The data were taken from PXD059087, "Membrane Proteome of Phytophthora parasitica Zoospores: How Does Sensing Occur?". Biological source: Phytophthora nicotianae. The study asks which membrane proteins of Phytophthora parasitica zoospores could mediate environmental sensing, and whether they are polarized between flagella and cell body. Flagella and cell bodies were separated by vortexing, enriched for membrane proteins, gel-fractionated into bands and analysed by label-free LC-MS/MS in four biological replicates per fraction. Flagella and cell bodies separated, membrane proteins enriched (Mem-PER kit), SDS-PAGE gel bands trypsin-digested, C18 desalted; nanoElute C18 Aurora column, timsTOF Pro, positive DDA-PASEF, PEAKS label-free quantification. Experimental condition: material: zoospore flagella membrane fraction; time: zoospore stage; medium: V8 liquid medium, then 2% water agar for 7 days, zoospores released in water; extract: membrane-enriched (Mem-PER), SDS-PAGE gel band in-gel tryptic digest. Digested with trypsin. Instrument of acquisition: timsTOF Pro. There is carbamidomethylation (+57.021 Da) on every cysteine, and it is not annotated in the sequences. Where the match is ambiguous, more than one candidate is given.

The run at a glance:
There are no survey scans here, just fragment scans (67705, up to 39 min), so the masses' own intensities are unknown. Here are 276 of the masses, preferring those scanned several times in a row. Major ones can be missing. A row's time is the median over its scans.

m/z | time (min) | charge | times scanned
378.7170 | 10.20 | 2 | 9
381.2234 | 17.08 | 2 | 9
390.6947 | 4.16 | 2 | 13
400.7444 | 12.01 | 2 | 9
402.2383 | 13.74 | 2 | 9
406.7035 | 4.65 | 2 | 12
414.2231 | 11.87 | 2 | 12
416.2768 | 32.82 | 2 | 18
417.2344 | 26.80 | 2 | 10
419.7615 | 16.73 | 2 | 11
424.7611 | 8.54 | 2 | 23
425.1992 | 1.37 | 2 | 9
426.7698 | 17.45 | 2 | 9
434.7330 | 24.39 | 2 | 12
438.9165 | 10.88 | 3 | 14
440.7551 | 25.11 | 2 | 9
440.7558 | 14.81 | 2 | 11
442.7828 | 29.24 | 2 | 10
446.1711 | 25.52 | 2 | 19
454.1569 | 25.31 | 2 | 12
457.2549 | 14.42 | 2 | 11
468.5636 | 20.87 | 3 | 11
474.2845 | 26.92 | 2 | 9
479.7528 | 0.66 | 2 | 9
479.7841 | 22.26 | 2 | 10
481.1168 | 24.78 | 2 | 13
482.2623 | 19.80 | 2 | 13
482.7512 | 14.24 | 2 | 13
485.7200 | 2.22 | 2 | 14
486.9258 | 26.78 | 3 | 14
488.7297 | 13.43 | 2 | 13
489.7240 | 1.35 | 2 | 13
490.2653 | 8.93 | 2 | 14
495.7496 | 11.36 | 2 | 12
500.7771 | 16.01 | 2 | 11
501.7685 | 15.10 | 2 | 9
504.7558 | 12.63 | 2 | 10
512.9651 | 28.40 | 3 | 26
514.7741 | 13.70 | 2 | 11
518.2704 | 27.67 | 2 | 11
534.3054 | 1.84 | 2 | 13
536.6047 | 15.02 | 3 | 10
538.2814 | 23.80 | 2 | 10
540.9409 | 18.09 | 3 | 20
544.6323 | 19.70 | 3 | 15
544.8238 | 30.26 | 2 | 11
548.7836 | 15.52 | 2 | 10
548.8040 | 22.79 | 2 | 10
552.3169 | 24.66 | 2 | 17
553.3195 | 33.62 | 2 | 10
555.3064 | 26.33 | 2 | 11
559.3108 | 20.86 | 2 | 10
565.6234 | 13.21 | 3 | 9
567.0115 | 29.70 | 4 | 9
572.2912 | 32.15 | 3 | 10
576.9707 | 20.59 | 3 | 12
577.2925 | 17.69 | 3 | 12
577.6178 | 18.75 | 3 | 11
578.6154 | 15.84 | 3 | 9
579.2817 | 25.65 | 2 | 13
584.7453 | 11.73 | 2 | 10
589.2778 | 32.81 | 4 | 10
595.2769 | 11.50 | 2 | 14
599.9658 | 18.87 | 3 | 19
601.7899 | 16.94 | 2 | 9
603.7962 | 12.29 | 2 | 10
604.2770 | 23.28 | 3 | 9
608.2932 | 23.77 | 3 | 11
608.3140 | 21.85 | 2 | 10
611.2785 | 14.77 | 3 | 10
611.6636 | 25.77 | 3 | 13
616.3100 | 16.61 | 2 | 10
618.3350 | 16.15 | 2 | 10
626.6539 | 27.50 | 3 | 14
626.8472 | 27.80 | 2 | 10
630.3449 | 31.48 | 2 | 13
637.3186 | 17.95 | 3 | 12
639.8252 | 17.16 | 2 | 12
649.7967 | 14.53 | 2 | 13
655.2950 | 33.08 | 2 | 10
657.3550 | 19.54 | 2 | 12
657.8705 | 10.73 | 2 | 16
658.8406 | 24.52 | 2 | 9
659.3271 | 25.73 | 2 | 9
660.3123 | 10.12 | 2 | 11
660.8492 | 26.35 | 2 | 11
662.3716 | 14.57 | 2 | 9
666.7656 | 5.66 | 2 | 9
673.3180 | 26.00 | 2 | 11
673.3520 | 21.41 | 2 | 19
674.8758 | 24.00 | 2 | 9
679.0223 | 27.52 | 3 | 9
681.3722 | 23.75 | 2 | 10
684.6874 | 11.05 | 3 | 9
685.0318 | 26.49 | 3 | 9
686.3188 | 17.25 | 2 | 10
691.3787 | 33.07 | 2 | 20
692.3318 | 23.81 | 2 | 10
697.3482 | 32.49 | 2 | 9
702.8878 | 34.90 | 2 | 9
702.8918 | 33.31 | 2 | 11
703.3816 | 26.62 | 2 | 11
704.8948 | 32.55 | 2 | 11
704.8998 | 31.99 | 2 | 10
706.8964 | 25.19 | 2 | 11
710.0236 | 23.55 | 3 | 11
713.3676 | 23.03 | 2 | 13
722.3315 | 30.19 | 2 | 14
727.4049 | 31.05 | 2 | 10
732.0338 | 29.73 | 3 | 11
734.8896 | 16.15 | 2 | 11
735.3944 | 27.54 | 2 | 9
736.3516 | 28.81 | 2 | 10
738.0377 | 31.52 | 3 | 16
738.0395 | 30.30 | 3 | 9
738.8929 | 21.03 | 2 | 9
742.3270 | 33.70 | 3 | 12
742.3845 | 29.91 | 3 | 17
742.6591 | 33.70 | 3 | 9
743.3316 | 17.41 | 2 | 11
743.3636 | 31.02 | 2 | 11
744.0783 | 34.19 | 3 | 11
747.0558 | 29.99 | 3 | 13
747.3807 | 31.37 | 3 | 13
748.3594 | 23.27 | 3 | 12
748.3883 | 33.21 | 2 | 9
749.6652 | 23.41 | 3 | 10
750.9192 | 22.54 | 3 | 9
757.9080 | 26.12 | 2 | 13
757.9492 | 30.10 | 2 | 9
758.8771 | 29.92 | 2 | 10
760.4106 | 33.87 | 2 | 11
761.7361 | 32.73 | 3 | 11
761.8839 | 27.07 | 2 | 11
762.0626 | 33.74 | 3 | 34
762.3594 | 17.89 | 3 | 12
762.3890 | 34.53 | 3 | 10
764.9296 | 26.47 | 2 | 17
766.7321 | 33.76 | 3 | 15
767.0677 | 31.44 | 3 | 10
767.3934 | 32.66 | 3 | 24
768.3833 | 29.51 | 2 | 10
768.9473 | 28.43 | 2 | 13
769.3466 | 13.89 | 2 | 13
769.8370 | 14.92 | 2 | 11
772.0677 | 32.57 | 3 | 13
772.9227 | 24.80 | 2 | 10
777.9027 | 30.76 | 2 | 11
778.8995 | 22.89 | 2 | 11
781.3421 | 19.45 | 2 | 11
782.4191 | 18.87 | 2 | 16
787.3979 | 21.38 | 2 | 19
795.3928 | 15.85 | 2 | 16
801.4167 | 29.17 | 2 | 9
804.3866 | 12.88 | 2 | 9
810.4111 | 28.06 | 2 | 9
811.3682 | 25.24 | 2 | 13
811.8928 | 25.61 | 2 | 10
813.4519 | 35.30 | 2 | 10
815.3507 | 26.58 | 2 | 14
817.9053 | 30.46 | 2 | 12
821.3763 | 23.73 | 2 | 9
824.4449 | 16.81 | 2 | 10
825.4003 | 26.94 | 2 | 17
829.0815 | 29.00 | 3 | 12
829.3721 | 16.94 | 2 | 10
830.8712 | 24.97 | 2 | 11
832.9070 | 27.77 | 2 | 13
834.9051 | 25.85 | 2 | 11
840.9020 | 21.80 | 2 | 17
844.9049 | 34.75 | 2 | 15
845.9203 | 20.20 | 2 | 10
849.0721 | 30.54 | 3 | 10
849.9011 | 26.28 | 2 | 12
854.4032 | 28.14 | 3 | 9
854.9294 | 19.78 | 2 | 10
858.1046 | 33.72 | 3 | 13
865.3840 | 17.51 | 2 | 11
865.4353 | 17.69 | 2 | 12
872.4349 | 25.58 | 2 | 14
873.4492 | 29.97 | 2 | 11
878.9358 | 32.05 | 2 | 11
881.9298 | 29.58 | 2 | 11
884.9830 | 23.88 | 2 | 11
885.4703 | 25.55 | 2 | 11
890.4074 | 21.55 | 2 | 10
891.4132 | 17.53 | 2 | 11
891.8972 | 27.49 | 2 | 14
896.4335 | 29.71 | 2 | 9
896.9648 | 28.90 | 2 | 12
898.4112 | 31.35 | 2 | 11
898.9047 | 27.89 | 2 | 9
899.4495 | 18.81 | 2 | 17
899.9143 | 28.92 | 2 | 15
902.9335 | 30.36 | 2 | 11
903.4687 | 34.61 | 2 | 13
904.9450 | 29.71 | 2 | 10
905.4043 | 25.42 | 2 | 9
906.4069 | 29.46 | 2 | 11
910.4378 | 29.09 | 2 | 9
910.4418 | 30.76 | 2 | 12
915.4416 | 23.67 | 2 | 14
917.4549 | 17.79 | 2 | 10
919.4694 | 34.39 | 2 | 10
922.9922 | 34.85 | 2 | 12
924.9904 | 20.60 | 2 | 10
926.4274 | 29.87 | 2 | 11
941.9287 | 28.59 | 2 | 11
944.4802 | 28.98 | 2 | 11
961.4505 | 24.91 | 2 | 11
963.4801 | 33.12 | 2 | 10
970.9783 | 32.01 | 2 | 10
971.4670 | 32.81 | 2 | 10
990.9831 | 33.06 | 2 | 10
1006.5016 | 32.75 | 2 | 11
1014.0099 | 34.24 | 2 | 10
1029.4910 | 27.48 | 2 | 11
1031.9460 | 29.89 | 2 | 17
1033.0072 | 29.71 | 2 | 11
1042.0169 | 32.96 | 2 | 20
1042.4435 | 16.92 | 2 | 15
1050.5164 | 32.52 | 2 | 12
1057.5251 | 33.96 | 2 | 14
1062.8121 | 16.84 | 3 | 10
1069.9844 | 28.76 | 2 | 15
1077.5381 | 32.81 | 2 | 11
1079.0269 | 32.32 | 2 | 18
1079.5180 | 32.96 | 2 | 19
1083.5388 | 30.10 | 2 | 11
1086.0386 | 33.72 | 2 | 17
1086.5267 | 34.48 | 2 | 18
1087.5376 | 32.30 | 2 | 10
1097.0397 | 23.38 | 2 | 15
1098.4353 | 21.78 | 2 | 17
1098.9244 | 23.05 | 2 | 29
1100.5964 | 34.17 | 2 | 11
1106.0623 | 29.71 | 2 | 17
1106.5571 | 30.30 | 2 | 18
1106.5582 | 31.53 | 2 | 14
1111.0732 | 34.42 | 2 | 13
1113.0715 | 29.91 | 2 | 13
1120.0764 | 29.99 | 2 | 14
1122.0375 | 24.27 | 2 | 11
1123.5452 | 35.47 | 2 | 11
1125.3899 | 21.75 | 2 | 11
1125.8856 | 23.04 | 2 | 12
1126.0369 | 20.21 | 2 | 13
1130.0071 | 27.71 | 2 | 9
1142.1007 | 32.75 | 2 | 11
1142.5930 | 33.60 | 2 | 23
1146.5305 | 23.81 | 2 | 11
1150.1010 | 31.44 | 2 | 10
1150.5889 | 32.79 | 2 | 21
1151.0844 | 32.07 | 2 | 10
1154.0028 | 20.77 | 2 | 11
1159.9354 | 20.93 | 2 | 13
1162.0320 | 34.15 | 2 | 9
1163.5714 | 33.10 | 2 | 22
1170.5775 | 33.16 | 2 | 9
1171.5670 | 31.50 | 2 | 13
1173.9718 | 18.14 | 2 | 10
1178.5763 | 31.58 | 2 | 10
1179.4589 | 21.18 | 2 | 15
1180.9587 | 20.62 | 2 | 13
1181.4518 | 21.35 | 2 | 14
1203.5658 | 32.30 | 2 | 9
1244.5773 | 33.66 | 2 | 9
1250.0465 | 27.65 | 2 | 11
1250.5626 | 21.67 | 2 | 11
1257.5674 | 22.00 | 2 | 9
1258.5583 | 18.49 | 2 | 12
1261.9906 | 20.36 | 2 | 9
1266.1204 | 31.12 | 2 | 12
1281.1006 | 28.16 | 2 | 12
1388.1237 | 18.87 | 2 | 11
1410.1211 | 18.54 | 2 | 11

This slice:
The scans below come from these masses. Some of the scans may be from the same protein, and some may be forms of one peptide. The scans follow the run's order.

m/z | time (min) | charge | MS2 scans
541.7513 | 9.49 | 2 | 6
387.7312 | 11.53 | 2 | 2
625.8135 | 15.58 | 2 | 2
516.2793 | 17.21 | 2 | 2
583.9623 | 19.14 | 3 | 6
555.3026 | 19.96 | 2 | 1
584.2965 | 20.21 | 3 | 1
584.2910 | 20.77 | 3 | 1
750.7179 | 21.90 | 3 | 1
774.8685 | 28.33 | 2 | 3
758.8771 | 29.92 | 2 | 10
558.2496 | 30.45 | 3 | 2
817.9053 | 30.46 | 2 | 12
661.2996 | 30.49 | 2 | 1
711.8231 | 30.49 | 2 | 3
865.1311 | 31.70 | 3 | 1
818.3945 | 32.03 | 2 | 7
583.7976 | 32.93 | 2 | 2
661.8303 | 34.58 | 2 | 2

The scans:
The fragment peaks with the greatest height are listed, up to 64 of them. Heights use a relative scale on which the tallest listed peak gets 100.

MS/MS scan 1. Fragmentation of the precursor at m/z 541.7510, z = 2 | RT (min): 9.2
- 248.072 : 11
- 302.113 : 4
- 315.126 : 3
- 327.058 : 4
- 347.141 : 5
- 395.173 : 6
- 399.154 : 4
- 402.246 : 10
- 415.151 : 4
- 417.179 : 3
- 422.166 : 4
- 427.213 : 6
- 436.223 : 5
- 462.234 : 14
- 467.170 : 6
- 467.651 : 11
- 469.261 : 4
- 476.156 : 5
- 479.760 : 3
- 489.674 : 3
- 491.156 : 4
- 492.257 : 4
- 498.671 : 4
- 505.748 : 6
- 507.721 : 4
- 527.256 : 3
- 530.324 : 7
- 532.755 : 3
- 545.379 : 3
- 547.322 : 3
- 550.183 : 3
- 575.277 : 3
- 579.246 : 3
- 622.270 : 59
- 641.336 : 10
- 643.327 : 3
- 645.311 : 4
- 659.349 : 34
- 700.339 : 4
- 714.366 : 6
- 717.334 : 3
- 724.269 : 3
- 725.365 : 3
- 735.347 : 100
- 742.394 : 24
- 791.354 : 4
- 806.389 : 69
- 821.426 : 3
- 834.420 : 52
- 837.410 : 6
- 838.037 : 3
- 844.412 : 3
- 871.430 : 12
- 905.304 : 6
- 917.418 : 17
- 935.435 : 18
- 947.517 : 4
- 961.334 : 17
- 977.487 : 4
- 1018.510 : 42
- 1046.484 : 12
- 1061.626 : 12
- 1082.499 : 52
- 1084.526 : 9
Candidates:
#1 SCVLCGTER picked at isotope +1 (moderate, 70%)
#2 FEM[+15.9949]EQNLR (very weak, 10%)
#3 other (very weak, 20%)
Peak identities (first sequence):
| m/z | ion |
|---|---|
| 735.347 | y6 |
| 622.270 | y5 |
| 834.420 | y7 |
| 462.234 | y4 |
| 248.072 | b2 |
| 347.141 | b3 |
| 717.334 | y6-H2O |

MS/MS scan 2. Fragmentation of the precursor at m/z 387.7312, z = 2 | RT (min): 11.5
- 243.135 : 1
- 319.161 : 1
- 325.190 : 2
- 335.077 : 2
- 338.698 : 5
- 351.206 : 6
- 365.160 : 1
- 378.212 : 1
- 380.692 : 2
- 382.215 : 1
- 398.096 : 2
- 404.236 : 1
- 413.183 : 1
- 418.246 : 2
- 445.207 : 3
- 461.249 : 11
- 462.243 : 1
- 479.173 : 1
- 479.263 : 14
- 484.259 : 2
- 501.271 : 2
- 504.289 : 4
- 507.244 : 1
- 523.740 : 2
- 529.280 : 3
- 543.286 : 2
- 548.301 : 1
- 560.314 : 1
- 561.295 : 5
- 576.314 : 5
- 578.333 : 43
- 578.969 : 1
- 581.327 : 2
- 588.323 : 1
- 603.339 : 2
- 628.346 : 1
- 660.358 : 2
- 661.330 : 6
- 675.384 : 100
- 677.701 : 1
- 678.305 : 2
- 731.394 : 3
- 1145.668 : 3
Candidates:
#1 VPVQGFK (very strong, 99%)
Peak identities:
| m/z | ion |
|---|---|
| 675.384 | y6 |
| 578.333 | y5 |
| 479.263 | y4 |
| 461.249 | y4-H2O |
| 351.206 | y3 |
| 529.280 | internal-PVQGF |
| 325.190 | internal-PVQ |
| 628.346 | b6 |
| 462.243 | y4-NH3 |

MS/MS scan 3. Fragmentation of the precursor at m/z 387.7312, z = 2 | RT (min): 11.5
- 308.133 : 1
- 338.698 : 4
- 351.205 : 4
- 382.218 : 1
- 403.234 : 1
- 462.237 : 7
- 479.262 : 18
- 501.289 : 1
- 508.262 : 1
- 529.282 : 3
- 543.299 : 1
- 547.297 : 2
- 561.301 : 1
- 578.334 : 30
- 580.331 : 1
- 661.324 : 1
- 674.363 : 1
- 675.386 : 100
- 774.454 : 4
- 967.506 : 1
The same precursor as scan 2 and at about the same time. Recurring here: scan 2's y3, y4, y5 and y6.
Candidates:
#1 VPVQGFK (very strong, 99%)
Peak identities:
| m/z | ion |
|---|---|
| 675.386 | y6 |
| 578.334 | y5 |
| 479.262 | y4 |
| 462.237 | y4-NH3 |
| 774.454 | p |
| 351.205 | y3 |
| 561.301 | y5-NH3 |

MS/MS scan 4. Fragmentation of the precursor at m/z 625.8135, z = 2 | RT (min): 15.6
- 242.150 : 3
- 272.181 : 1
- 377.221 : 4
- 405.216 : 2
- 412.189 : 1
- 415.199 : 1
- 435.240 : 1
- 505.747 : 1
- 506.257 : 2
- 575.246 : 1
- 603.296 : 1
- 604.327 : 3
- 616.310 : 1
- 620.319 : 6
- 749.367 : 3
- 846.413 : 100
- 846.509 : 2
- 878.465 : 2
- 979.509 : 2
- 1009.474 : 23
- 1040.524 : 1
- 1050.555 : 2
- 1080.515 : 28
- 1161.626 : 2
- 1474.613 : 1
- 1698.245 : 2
Candidates:
#1 AVAYPENAYPR (very strong, 99%)
Peak identities:
| m/z | ion |
|---|---|
| 846.413 | y7 |
| 1080.515 | y9 |
| 1009.474 | y8 |
| 620.319 | y5 |
| 377.221 | a4 |
| 242.150 | b3 |
| 749.367 | y6 |
| 405.216 | b4 |
| 415.199 | y7-NH3++ |
| 603.296 | y5-NH3 |
| 575.246 | internal-PENAY |
| 435.240 | y3 |

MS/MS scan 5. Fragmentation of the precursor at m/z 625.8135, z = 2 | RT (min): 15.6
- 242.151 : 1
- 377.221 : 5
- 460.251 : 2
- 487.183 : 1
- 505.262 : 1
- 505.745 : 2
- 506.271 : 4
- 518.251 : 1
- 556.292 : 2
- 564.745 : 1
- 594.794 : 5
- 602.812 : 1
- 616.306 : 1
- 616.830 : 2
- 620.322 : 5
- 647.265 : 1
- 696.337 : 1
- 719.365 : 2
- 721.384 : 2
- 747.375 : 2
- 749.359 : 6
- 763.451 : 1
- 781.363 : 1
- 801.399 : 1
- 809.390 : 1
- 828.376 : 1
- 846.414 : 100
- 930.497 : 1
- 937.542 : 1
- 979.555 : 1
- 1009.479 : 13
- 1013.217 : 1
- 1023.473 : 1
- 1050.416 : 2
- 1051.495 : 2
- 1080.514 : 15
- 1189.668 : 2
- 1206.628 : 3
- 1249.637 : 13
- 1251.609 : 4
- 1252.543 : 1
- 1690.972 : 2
Same precursor as scan 4 and at about the same time. The peaks in common include scan 4's b3, y5, y6, y7, y8 and y9.
Candidates:
#1 AVAYPENAYPR (very strong, 99%)
Peak identities:
| m/z | ion |
|---|---|
| 846.414 | y7 |
| 1080.514 | y9 |
| 1009.479 | y8 |
| 749.359 | y6 |
| 620.322 | y5 |
| 506.271 | y4 |
| 242.151 | b3 |

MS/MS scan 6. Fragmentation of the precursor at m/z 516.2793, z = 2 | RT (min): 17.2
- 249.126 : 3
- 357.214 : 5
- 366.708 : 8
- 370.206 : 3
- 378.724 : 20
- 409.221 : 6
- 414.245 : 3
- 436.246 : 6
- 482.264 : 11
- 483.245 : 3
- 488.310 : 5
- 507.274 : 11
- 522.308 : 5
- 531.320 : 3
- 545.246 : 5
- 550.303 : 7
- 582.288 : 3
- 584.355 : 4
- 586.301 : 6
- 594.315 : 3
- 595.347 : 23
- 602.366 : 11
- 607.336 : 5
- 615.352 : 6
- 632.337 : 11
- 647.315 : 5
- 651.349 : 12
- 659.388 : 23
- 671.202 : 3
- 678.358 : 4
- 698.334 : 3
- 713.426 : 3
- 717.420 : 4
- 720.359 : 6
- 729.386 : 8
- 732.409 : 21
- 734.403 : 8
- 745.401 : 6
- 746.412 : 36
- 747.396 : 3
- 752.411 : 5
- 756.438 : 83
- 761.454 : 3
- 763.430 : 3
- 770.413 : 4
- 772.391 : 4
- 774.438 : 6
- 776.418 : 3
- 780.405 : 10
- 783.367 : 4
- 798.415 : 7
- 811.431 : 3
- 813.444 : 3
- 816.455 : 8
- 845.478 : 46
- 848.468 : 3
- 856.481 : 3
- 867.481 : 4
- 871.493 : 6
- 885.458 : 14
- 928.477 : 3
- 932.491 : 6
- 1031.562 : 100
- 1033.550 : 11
Candidates: unknown

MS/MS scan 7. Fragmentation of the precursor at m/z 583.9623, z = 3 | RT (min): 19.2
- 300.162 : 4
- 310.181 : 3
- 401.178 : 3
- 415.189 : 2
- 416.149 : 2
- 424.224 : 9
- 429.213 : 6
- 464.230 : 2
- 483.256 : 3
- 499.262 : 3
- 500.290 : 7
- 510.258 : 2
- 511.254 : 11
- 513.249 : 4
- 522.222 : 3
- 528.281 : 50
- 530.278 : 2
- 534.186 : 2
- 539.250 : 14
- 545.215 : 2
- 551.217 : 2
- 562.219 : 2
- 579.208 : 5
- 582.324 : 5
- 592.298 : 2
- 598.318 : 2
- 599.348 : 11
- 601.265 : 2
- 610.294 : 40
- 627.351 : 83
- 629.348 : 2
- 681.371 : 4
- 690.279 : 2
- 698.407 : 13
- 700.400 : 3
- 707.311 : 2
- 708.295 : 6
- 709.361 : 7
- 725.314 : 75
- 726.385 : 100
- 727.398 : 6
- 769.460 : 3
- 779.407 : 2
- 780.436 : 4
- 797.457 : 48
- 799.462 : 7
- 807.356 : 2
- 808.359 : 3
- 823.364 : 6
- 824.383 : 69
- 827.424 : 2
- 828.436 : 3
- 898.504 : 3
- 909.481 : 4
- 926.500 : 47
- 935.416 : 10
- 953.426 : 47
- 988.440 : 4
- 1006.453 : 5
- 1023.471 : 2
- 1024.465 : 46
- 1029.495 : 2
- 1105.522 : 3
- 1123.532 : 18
Candidates:
#1 KADNVVVAEVDADNYK (very strong, 99%)
Peak identities:
| m/z | ion |
|---|---|
| 627.351 | b6 |
| 725.314 | y6 |
| 824.383 | y7 |
| 528.281 | b5 |
| 797.457 | b8 |
| 953.426 | y8 |
| 926.500 | b9 |
| 1024.465 | y9 |
| 1123.532 | y10 |
| 539.250 | y4 |
| 511.254 | b5-NH3 |
| 935.416 | y8-H2O |
| 424.224 | y3 |
| 709.361 | y13-H2O++ |
| 500.290 | a5 |
| 429.213 | b4 |
| 708.295 | y6-NH3 |
| 1006.453 | y9-H2O |
| 909.481 | b9-NH3 |
| 780.436 | b8-NH3 |
| 898.504 | a9 |
| 1105.522 | y10-H2O |
| 522.222 | y4-NH3 |
| 310.181 | y2 |
| 769.460 | a8 |
| 807.356 | y7-NH3 |
| 707.311 | y6-H2O |

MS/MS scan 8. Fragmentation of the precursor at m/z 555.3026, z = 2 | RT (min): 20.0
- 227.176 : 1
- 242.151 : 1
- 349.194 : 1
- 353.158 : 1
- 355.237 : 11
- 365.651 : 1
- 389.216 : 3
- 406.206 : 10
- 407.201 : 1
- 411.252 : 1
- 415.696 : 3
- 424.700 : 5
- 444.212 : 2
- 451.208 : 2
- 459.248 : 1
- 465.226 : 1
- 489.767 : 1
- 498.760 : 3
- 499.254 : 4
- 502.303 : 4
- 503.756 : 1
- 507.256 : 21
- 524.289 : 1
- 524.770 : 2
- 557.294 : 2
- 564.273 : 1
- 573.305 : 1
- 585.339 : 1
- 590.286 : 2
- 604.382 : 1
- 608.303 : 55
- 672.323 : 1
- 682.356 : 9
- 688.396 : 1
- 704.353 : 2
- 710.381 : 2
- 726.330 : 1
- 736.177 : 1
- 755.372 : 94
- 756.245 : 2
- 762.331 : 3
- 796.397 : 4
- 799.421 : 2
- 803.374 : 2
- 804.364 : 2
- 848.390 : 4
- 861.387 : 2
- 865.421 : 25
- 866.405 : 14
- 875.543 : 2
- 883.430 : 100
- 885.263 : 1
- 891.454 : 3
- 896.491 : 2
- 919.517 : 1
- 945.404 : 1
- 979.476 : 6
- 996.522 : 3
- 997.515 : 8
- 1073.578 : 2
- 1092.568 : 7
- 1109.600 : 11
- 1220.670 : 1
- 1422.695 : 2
Candidates:
#1 LLQFTTGSSR (very strong, 99%)
Peak identities:
| m/z | ion |
|---|---|
| 883.430 | y8 |
| 755.372 | y7 |
| 608.303 | y6 |
| 865.421 | y8-H2O |
| 507.256 | y5 |
| 866.405 | y8-NH3 |
| 1109.600 | p |
| 355.237 | b3 |
| 406.206 | y4 |
| 979.476 | y9-NH3 |
| 502.303 | b4 |
| 996.522 | y9 |
| 498.760 | y9++ |
| 590.286 | y6-H2O |
| 242.151 | internal-LQ |
| 585.339 | b5-H2O |
| 227.176 | b2 |

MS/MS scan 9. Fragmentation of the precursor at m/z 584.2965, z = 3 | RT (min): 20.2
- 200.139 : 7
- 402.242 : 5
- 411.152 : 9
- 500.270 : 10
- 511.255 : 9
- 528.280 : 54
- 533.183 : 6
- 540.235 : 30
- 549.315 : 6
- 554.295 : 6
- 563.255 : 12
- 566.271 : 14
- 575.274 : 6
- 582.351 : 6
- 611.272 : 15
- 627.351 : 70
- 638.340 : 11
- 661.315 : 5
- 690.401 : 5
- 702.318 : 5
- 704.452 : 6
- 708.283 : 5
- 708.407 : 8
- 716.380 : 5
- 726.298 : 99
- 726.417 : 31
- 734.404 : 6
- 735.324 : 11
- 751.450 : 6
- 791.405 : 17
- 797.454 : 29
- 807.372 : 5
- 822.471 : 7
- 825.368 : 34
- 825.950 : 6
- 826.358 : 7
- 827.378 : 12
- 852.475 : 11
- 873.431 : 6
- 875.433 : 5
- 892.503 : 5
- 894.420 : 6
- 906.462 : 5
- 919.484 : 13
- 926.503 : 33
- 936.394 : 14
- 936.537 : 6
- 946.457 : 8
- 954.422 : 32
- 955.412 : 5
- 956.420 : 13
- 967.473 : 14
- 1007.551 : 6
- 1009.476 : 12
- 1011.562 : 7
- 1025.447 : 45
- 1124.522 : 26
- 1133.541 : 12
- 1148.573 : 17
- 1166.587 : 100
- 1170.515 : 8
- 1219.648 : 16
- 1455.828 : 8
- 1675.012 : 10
Against scan 7, this peptide measures about 1.00 Da heavier. The peaks in common include scan 7's b5, b6, b8 and b9. Shifted by that mass: scan 7's y7 to 825.368, y8 to 954.422, y9 to 1025.447, y10 to 1124.522.
Candidates:
#1 KADNVVVAEVDADN[+0.9840]YK (strong, 85%)
#2 other (very weak, 15%)
Peak identities:
| m/z | ion |
|---|---|
| 726.298 | y6 |
| 627.351 | b6 |
| 528.280 | b5 |
| 1025.447 | y9 |
| 825.368 | y7 |
| 926.503 | b9 |
| 954.422 | y8 |
| 726.417 | b7 |
| 540.235 | y4 |
| 797.454 | b8 |
| 1124.522 | y10 |
| 611.272 | y5 |
| 936.394 | y8-H2O |
| 511.255 | b5-NH3 |
| 708.407 | b7-H2O |
| 200.139 | b2 |
| 1007.551 | b10-H2O |
| 708.283 | y6-H2O |

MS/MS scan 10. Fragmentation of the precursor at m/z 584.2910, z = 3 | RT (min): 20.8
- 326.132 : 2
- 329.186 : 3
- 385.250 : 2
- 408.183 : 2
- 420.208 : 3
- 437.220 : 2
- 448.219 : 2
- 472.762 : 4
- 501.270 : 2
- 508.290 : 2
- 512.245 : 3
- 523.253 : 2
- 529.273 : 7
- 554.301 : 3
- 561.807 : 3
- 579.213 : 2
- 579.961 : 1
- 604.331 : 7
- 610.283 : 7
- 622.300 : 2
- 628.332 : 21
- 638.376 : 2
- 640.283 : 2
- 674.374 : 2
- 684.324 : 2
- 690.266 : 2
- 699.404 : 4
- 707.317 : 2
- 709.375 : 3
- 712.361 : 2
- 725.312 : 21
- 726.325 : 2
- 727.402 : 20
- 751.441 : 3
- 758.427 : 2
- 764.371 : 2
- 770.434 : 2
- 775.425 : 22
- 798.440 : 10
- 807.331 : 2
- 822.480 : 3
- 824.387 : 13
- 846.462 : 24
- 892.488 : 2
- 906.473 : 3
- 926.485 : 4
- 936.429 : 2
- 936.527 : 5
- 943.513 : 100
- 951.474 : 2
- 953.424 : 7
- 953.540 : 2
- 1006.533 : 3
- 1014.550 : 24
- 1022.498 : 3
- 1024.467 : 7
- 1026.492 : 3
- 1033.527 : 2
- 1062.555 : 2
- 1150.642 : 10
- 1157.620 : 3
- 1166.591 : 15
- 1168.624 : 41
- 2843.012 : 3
Compared with scan 7, this peptide measures about 0.99 Da heavier. Recurring here: scan 7's y6, y7, y8 and y9. Moved by the same mass: that scan's b6 to 628.332, b8 to 798.440.
Candidates:
#1 KADN[+0.9840]VVVAEVDADNYK (moderate, 75%)
#2 other (very weak, 25%)
Peak identities:
| m/z | ion |
|---|---|
| 725.312 | y6 |
| 628.332 | b6 |
| 727.402 | b7 |
| 824.387 | y7 |
| 798.440 | b8 |
| 953.424 | y8 |
| 610.283 | y5 |
| 1024.467 | y9 |
| 699.404 | a7 |

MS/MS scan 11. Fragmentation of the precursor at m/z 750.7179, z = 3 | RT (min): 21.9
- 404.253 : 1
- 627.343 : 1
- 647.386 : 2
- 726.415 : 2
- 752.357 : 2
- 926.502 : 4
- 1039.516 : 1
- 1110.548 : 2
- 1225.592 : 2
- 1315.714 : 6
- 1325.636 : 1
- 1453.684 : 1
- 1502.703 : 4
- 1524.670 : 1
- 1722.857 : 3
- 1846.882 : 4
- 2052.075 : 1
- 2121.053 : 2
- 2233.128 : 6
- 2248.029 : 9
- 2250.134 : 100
Relative to scan 7, this peptide measures about 500.27 Da heavier. Recurring here: that scan's b6 and b9. Moved by the same mass: scan 7's y4 to 1039.516 (y9 here), y6 to 1225.592 (y11 here), y8 to 1453.684 (y13 here).
Candidates:
#1 KADNVVVAEVDADNYKDLGSK (strong, 90%)
Peak identities:
| m/z | ion |
|---|---|
| 2250.134 | p |
| 1846.882 | b17 |
| 926.502 | b9 |
| 1722.857 | y16 |
| 1110.548 | y10 |
| 726.415 | b7 |
| 1225.592 | y11 |
| 627.343 | b6 |
| 1039.516 | y9 |
| 1453.684 | y13 |
| 404.253 | y4 |

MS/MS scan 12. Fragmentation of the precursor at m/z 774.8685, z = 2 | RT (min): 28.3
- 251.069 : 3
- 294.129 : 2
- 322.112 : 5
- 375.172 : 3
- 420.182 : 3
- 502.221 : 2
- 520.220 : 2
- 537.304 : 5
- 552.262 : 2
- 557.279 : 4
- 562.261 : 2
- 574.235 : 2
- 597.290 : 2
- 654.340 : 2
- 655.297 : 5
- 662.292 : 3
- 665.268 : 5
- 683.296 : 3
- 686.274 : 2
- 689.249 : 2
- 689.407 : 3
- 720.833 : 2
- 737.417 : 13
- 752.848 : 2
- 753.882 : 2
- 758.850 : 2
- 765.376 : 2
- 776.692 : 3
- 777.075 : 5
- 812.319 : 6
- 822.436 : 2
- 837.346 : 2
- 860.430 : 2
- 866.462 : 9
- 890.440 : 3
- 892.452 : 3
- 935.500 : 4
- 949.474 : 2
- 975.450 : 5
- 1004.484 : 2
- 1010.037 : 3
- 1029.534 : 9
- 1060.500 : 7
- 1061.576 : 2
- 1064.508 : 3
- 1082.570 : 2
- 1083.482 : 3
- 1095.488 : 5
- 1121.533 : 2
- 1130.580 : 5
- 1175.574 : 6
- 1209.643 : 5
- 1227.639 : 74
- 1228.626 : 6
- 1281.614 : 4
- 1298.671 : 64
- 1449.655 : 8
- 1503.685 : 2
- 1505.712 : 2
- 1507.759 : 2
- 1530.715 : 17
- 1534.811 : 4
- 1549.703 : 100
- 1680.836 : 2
Candidates:
#1 SM[+31.9898]APTYETVATAFK (strong, 90%)
Peak identities:
| m/z | ion |
|---|---|
| 1227.639 | y11 |
| 1298.671 | y12 |
| 737.417 | y7 |
| 866.462 | y8 |
| 1029.534 | y9 |
| 812.319 | b7 |
| 665.268 | b6-H2O |
| 537.304 | y5 |
| 1209.643 | y11-H2O |
| 322.112 | b3 |
| 1130.580 | y10 |
| 557.279 | y10-NH3++ |
| 1281.614 | y12-NH3 |
| 1083.482 | b10 |
| 251.069 | b2 |
| 520.220 | b5 |

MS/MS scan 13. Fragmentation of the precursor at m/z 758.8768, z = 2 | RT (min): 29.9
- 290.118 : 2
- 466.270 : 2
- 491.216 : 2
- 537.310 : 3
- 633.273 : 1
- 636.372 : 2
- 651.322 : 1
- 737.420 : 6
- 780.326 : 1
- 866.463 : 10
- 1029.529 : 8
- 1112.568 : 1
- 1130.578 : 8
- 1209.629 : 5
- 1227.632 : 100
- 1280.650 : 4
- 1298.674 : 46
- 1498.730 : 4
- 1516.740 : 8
Against scan 12, the neutral mass is about 31.98 Da lighter. Shared peaks include scan 12's y5, y7, y8, y9, y10, y11 and y12. Moved by the same mass: scan 12's b7 to 780.326.
Candidates:
#1 SMAPTYETVATAFK (very strong, 99%)
Peak identities:
| m/z | ion |
|---|---|
| 1227.632 | y11 |
| 1298.674 | y12 |
| 866.463 | y8 |
| 1029.529 | y9 |
| 1130.578 | y10 |
| 1516.740 | p |
| 737.420 | y7 |
| 1209.629 | y11-H2O |
| 1280.650 | y12-H2O |
| 537.310 | y5 |
| 290.118 | b3 |
| 636.372 | y6 |
| 491.216 | internal-PTYE |
| 466.270 | y4 |
| 633.273 | b6-H2O |
| 1112.568 | y10-H2O |
| 780.326 | b7 |

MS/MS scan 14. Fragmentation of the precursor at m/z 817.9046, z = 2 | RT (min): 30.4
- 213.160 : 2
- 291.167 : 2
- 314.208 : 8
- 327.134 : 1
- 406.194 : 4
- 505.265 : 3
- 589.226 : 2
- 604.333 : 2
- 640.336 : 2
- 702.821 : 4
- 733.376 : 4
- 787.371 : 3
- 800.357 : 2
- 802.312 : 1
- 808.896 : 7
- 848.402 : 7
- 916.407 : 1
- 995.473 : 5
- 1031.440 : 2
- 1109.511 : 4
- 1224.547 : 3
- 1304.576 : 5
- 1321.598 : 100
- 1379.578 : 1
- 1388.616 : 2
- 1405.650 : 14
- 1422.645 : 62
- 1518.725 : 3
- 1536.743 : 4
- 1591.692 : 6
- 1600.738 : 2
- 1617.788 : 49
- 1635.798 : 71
Candidates:
#1 VLTPDNFDEVVDGSK (very strong, 99%)
Peak identities:
| m/z | ion |
|---|---|
| 1321.598 | y12 |
| 1422.645 | y13 |
| 314.208 | b3 |
| 848.402 | y8 |
| 808.896 | p-H2O++ |
| 1304.576 | y12-NH3 |
| 995.473 | y9 |
| 733.376 | y7 |
| 406.194 | y4 |
| 1109.511 | y10 |
| 702.821 | y13-H2O++ |
| 1224.547 | y11 |
| 505.265 | y5 |
| 291.167 | y3 |
| 604.333 | y6 |
| 640.336 | b6 |
| 213.160 | b2 |
| 589.226 | internal-PDNFD |
| 327.134 | internal-PDN |

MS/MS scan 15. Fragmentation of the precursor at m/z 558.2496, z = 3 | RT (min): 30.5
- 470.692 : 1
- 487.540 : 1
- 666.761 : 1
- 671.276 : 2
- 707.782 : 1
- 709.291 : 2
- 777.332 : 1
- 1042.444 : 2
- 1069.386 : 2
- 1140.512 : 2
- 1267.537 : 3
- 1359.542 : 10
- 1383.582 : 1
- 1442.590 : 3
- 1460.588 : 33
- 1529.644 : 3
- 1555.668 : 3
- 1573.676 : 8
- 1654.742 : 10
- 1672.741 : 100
Candidates:
#1 VLTPDNFDEVVDGSK + a calcium ion in place of two protons (+37.947 Da) (site open) (weak, 40%)
#2 other (weak, 60%)
Peak identities:
| m/z | ion |
|---|---|
| 1672.741 | p |
| 1460.588 | y13 |
| 1359.542 | y12 |
| 1573.676 | y14 |
| 1267.537 | b11 |
| 1555.668 | y14-H2O |
| 1442.590 | y13-H2O |
| 671.276 | y12-H2O++ |

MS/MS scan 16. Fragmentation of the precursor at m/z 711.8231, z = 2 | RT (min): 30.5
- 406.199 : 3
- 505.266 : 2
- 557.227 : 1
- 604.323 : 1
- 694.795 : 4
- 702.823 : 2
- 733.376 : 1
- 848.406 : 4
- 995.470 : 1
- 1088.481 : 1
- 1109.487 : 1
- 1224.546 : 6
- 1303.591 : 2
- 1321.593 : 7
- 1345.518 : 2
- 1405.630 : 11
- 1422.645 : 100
Relative to scan 14, this peptide measures about 212.16 Da lighter. Recurring here: scan 14's y4, y5, y6, y7, y8, y9, y11 and y12.
Candidates:
#1 TPDNFDEVVDGSK (very strong, 99%)
Peak identities:
| m/z | ion |
|---|---|
| 1422.645 | p |
| 1321.593 | y12 |
| 1224.546 | y11 |
| 848.406 | y8 |
| 406.199 | y4 |
| 702.823 | p-H2O++ |
| 505.266 | y5 |
| 1303.591 | y12-H2O |
| 733.376 | y7 |
| 604.323 | y6 |
| 557.227 | b5-H2O |
| 995.470 | y9 |

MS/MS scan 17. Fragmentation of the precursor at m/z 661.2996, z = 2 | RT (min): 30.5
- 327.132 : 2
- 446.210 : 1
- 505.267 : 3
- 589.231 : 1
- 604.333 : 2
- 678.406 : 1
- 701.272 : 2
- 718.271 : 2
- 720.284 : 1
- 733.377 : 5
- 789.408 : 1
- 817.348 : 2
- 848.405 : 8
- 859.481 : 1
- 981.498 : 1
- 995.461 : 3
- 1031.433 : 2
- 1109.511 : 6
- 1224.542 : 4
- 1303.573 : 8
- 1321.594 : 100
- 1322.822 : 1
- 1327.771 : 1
Relative to scan 16, this peptide measures about 101.05 Da lighter. Recurring here: that scan's y5, y6, y7, y8, y9 and y11.
Candidates:
#1 PDNFDEVVDGSK (very strong, 99%)
Peak identities:
| m/z | ion |
|---|---|
| 1321.594 | p |
| 848.405 | y8 |
| 1109.511 | y10 |
| 733.377 | y7 |
| 1224.542 | y11 |
| 995.461 | y9 |
| 505.267 | y5 |
| 604.333 | y6 |
| 718.271 | b6 |
| 1031.433 | b9 |
| 327.132 | b3 |
| 817.348 | b7 |
| 589.231 | b5 |

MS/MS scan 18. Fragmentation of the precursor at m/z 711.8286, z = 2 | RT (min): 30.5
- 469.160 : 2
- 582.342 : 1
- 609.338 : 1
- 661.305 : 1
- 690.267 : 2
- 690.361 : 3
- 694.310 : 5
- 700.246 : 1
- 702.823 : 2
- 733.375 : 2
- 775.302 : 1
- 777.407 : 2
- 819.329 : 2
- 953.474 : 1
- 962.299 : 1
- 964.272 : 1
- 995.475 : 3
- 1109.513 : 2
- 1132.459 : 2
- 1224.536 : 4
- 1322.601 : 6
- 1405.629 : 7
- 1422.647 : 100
Same precursor as scan 16 and at about the same time. The peaks in common include that scan's y7, y9 and y11.
Candidates:
#1 TPDNFDEVVDGSK (strong, 90%)
Peak identities:
| m/z | ion |
|---|---|
| 1422.647 | p |
| 1224.536 | y11 |
| 995.475 | y9 |
| 1109.513 | y10 |
| 819.329 | b7 |
| 702.823 | p-H2O++ |
| 1132.459 | b10 |
| 733.375 | y7 |
| 690.267 | b6 |
| 661.305 | y12++ |

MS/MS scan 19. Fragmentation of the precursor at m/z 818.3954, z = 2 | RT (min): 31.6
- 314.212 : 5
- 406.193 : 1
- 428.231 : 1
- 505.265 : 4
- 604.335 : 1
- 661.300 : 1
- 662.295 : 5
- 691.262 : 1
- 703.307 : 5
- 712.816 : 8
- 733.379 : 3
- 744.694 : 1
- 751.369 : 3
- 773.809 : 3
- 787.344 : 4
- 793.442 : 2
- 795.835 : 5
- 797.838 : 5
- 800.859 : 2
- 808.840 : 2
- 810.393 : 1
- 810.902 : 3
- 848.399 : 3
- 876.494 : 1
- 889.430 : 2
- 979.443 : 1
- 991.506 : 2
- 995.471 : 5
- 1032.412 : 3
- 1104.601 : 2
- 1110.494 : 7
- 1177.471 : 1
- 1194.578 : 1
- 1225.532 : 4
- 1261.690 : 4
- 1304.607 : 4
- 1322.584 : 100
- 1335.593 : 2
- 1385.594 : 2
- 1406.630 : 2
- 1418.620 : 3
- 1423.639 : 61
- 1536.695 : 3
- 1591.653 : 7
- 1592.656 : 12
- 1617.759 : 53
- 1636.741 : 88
Against scan 14, the neutral mass is about 0.98 Da heavier. Shared peaks include scan 14's b3, y4, y5, y6, y7, y8 and y9. Shifted by that mass: that scan's y10 to 1110.494, y11 to 1225.532, y12 to 1322.584, y13 to 1423.639.
Candidates:
#1 VLTPDN[+0.9840]FDEVVDGSK (very strong, 99%)
Peak identities:
| m/z | ion |
|---|---|
| 1322.584 | y12 |
| 1423.639 | y13 |
| 1110.494 | y10 |
| 995.471 | y9 |
| 703.307 | y13-H2O++ |
| 314.212 | b3 |
| 1225.532 | y11 |
| 505.265 | y5 |
| 1536.695 | y14 |
| 848.399 | y8 |
| 733.379 | y7 |
| 1406.630 | y13-NH3 |
| 1385.594 | b13-NH3 |
| 604.335 | y6 |
| 406.193 | y4 |

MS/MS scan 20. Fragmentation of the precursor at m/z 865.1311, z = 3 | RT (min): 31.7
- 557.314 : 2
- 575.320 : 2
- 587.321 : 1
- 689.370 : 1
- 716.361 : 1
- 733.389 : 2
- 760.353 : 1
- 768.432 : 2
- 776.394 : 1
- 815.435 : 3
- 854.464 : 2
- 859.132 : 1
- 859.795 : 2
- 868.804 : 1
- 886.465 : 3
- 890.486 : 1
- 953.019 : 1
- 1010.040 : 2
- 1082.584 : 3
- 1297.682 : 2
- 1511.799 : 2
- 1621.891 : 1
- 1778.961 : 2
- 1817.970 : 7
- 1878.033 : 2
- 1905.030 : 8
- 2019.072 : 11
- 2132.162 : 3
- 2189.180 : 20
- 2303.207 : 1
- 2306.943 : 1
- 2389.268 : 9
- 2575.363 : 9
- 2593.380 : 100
Candidates:
#1 GFSLGLNSPVRPAGTGPVAVETDVPR (very strong, 99%)
Peak identities:
| m/z | ion |
|---|---|
| 2593.380 | p |
| 2189.180 | y22 |
| 2019.072 | y20 |
| 2389.268 | y24 |
| 1905.030 | y19 |
| 1817.970 | y18 |
| 2132.162 | y21 |
| 815.435 | y7 |
| 1082.584 | y10 |
| 886.465 | y8 |
| 575.320 | b6 |
| 1878.033 | b20 |
| 733.389 | y15++ |
| 1511.799 | b16 |
| 1297.682 | y13 |
| 1010.040 | y20++ |
| 1778.961 | b19 |
| 854.464 | b18++ |
| 557.314 | b6-H2O |
| 776.394 | b8 |
| 716.361 | y6 |
| 953.019 | y19++ |
| 1621.891 | y16 |
| 587.321 | y5 |
| 859.132 | p-H2O+++ |
| 689.370 | b7 |

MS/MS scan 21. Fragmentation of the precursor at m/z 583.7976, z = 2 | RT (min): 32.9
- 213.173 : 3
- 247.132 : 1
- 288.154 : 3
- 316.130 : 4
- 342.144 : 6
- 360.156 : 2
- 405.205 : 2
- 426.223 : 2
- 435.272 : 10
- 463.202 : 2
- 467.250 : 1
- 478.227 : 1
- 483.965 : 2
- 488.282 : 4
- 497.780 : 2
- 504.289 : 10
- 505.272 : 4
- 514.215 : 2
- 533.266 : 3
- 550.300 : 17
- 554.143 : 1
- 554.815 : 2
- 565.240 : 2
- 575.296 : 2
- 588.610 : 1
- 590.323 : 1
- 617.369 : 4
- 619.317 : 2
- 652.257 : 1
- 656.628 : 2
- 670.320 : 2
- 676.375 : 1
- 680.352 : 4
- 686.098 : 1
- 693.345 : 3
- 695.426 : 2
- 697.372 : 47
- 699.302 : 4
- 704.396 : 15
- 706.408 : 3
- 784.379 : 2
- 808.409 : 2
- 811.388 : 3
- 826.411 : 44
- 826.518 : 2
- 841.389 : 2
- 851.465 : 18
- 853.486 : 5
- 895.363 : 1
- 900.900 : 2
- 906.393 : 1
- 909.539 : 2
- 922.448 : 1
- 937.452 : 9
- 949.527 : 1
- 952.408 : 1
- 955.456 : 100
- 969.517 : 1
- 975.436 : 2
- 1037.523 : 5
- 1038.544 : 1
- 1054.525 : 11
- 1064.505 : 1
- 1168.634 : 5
Candidates:
#1 EWFSLVTER (moderate, 75%)
#2 other (very weak, 25%)
Peak identities:
| m/z | ion |
|---|---|
| 851.465 | y7 |
| 704.396 | y6 |
| 1037.523 | y8 |
| 617.369 | y5 |
| 316.130 | b2 |
| 463.202 | b3 |
| 405.205 | y3 |

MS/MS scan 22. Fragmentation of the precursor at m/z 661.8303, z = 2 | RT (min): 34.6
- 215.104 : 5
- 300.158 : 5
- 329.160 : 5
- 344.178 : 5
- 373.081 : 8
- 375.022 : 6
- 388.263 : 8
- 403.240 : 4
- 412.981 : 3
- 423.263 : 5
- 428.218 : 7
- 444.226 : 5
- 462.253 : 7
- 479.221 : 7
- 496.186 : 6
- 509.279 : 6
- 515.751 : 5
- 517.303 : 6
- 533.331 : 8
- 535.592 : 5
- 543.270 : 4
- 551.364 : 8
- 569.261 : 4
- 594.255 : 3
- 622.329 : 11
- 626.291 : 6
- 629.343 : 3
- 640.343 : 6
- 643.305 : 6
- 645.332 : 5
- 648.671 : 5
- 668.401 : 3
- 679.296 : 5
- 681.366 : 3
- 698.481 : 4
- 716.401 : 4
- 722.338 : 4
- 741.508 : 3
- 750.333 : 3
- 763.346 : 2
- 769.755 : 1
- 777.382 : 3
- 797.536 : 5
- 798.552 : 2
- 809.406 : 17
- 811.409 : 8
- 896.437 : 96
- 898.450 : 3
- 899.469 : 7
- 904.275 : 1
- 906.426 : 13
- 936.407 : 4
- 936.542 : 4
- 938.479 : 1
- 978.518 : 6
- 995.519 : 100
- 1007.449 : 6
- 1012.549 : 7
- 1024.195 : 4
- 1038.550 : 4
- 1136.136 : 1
Candidates:
#1 [+42.0106]-ADVVSEYEAAVK (very strong, 99%)
Peak identities:
| m/z | ion |
|---|---|
| 995.519 | y9 |
| 896.437 | y8 |
| 809.406 | y7 |
| 388.263 | y4 |
| 479.221 | internal-VSEY |
| 517.303 | y5 |
| 643.305 | b6 |
| 215.104 | internal-DV |
| 300.158 | a3 |

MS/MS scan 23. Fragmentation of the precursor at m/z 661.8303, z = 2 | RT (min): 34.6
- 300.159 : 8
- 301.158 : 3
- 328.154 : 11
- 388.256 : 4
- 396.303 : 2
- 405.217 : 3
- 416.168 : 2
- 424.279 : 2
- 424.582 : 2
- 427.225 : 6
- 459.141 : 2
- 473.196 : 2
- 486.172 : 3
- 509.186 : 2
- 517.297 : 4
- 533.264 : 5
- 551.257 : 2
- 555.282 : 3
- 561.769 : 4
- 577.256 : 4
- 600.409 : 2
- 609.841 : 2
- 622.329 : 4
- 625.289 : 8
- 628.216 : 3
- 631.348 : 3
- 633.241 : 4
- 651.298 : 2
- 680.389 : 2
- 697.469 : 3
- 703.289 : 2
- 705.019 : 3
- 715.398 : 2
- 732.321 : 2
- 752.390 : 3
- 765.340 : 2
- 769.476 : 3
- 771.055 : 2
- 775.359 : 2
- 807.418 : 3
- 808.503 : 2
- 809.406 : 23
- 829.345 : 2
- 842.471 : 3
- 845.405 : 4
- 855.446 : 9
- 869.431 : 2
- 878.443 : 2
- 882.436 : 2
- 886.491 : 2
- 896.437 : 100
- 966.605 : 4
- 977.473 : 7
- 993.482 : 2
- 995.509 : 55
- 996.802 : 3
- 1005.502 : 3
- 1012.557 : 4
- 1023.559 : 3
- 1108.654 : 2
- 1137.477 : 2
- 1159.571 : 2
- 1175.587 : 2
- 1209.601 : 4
The same precursor as scan 22 and at about the same time. Shared peaks include that scan's y4, y5, y7, y8 and y9.
Candidates:
#1 [+42.0106]-ADVVSEYEAAVK (very strong, 99%)
Peak identities:
| m/z | ion |
|---|---|
| 896.437 | y8 |
| 995.509 | y9 |
| 809.406 | y7 |
| 328.154 | b3 |
| 625.289 | b6-H2O |
| 300.159 | a3 |
| 427.225 | b4 |
| 388.256 | y4 |
| 1209.601 | y11 |
| 517.297 | y5 |
| 509.186 | internal-SEYE |

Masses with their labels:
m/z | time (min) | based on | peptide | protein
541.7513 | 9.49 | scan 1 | SCVLCGTER picked at isotope +1 (uncertain) | HECT-type E3 ubiquitin transferase (W2KFP3), if the peptide is right
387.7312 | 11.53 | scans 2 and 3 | VPVQGFK | HECT-type E3 ubiquitin transferase (W2KFP3)
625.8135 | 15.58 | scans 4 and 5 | AVAYPENAYPR | HECT-type E3 ubiquitin transferase (W2KFP3)
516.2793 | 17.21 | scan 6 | unlabelled | -
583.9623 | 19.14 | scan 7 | KADNVVVAEVDADNYK | protein disulfide-isomerase (W2JAB3)
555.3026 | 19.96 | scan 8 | LLQFTTGSSR | HECT-type E3 ubiquitin transferase (W2KFP3)
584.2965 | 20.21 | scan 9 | KADNVVVAEVDADN[+0.9840]YK | protein disulfide-isomerase (W2JAB3)
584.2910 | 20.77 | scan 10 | KADN[+0.9840]VVVAEVDADNYK (uncertain) | protein disulfide-isomerase (W2JAB3), if the peptide is right
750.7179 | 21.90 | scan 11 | KADNVVVAEVDADNYKDLGSK | protein disulfide-isomerase (W2JAB3)
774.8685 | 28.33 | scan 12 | SM[+31.9898]APTYETVATAFK | protein disulfide-isomerase (W2JAB3)
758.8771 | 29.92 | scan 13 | SMAPTYETVATAFK | protein disulfide-isomerase (W2JAB3)
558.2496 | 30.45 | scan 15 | VLTPDNFDEVVDGSK + a calcium ion in place of two protons (+37.947 Da) (site open) (only a guess) | protein disulfide-isomerase (W2JAB3), if the peptide is right
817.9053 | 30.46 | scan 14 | VLTPDNFDEVVDGSK | protein disulfide-isomerase (W2JAB3)
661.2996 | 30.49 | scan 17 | PDNFDEVVDGSK | protein disulfide-isomerase (W2JAB3)
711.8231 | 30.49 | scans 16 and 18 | TPDNFDEVVDGSK | protein disulfide-isomerase (W2JAB3)
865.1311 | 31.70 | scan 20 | GFSLGLNSPVRPAGTGPVAVETDVPR | HECT-type E3 ubiquitin transferase (W2KFP3)
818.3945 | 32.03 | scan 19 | VLTPDN[+0.9840]FDEVVDGSK | protein disulfide-isomerase (W2JAB3)
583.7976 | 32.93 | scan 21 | EWFSLVTER (uncertain) | HECT-type E3 ubiquitin transferase (W2KFP3), if the peptide is right
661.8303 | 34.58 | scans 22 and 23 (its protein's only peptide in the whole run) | [+42.0106]-ADVVSEYEAAVK | Nas2 N-terminal domain-containing protein (W2P6P2) (rests on one peptide)

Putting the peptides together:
- Scans 2, 3, 4, 5, 8 and 20: 4 peptides of HECT-type E3 ubiquitin transferase (AM588_10006193, W2KFP3). These scans cover residues 114-139, 604-620 and 636-646 of its 683 residues. Scans 1 and 21 may belong here too.
- Scans 7, 9, 11, 12, 13, 14, 16, 17, 18 and 19: 6 peptides of protein disulfide-isomerase (L916_06093, W2JAB3). These scans cover residues 25-39 and 55-89 of its 362 residues. Scans 10 and 15 may belong here too.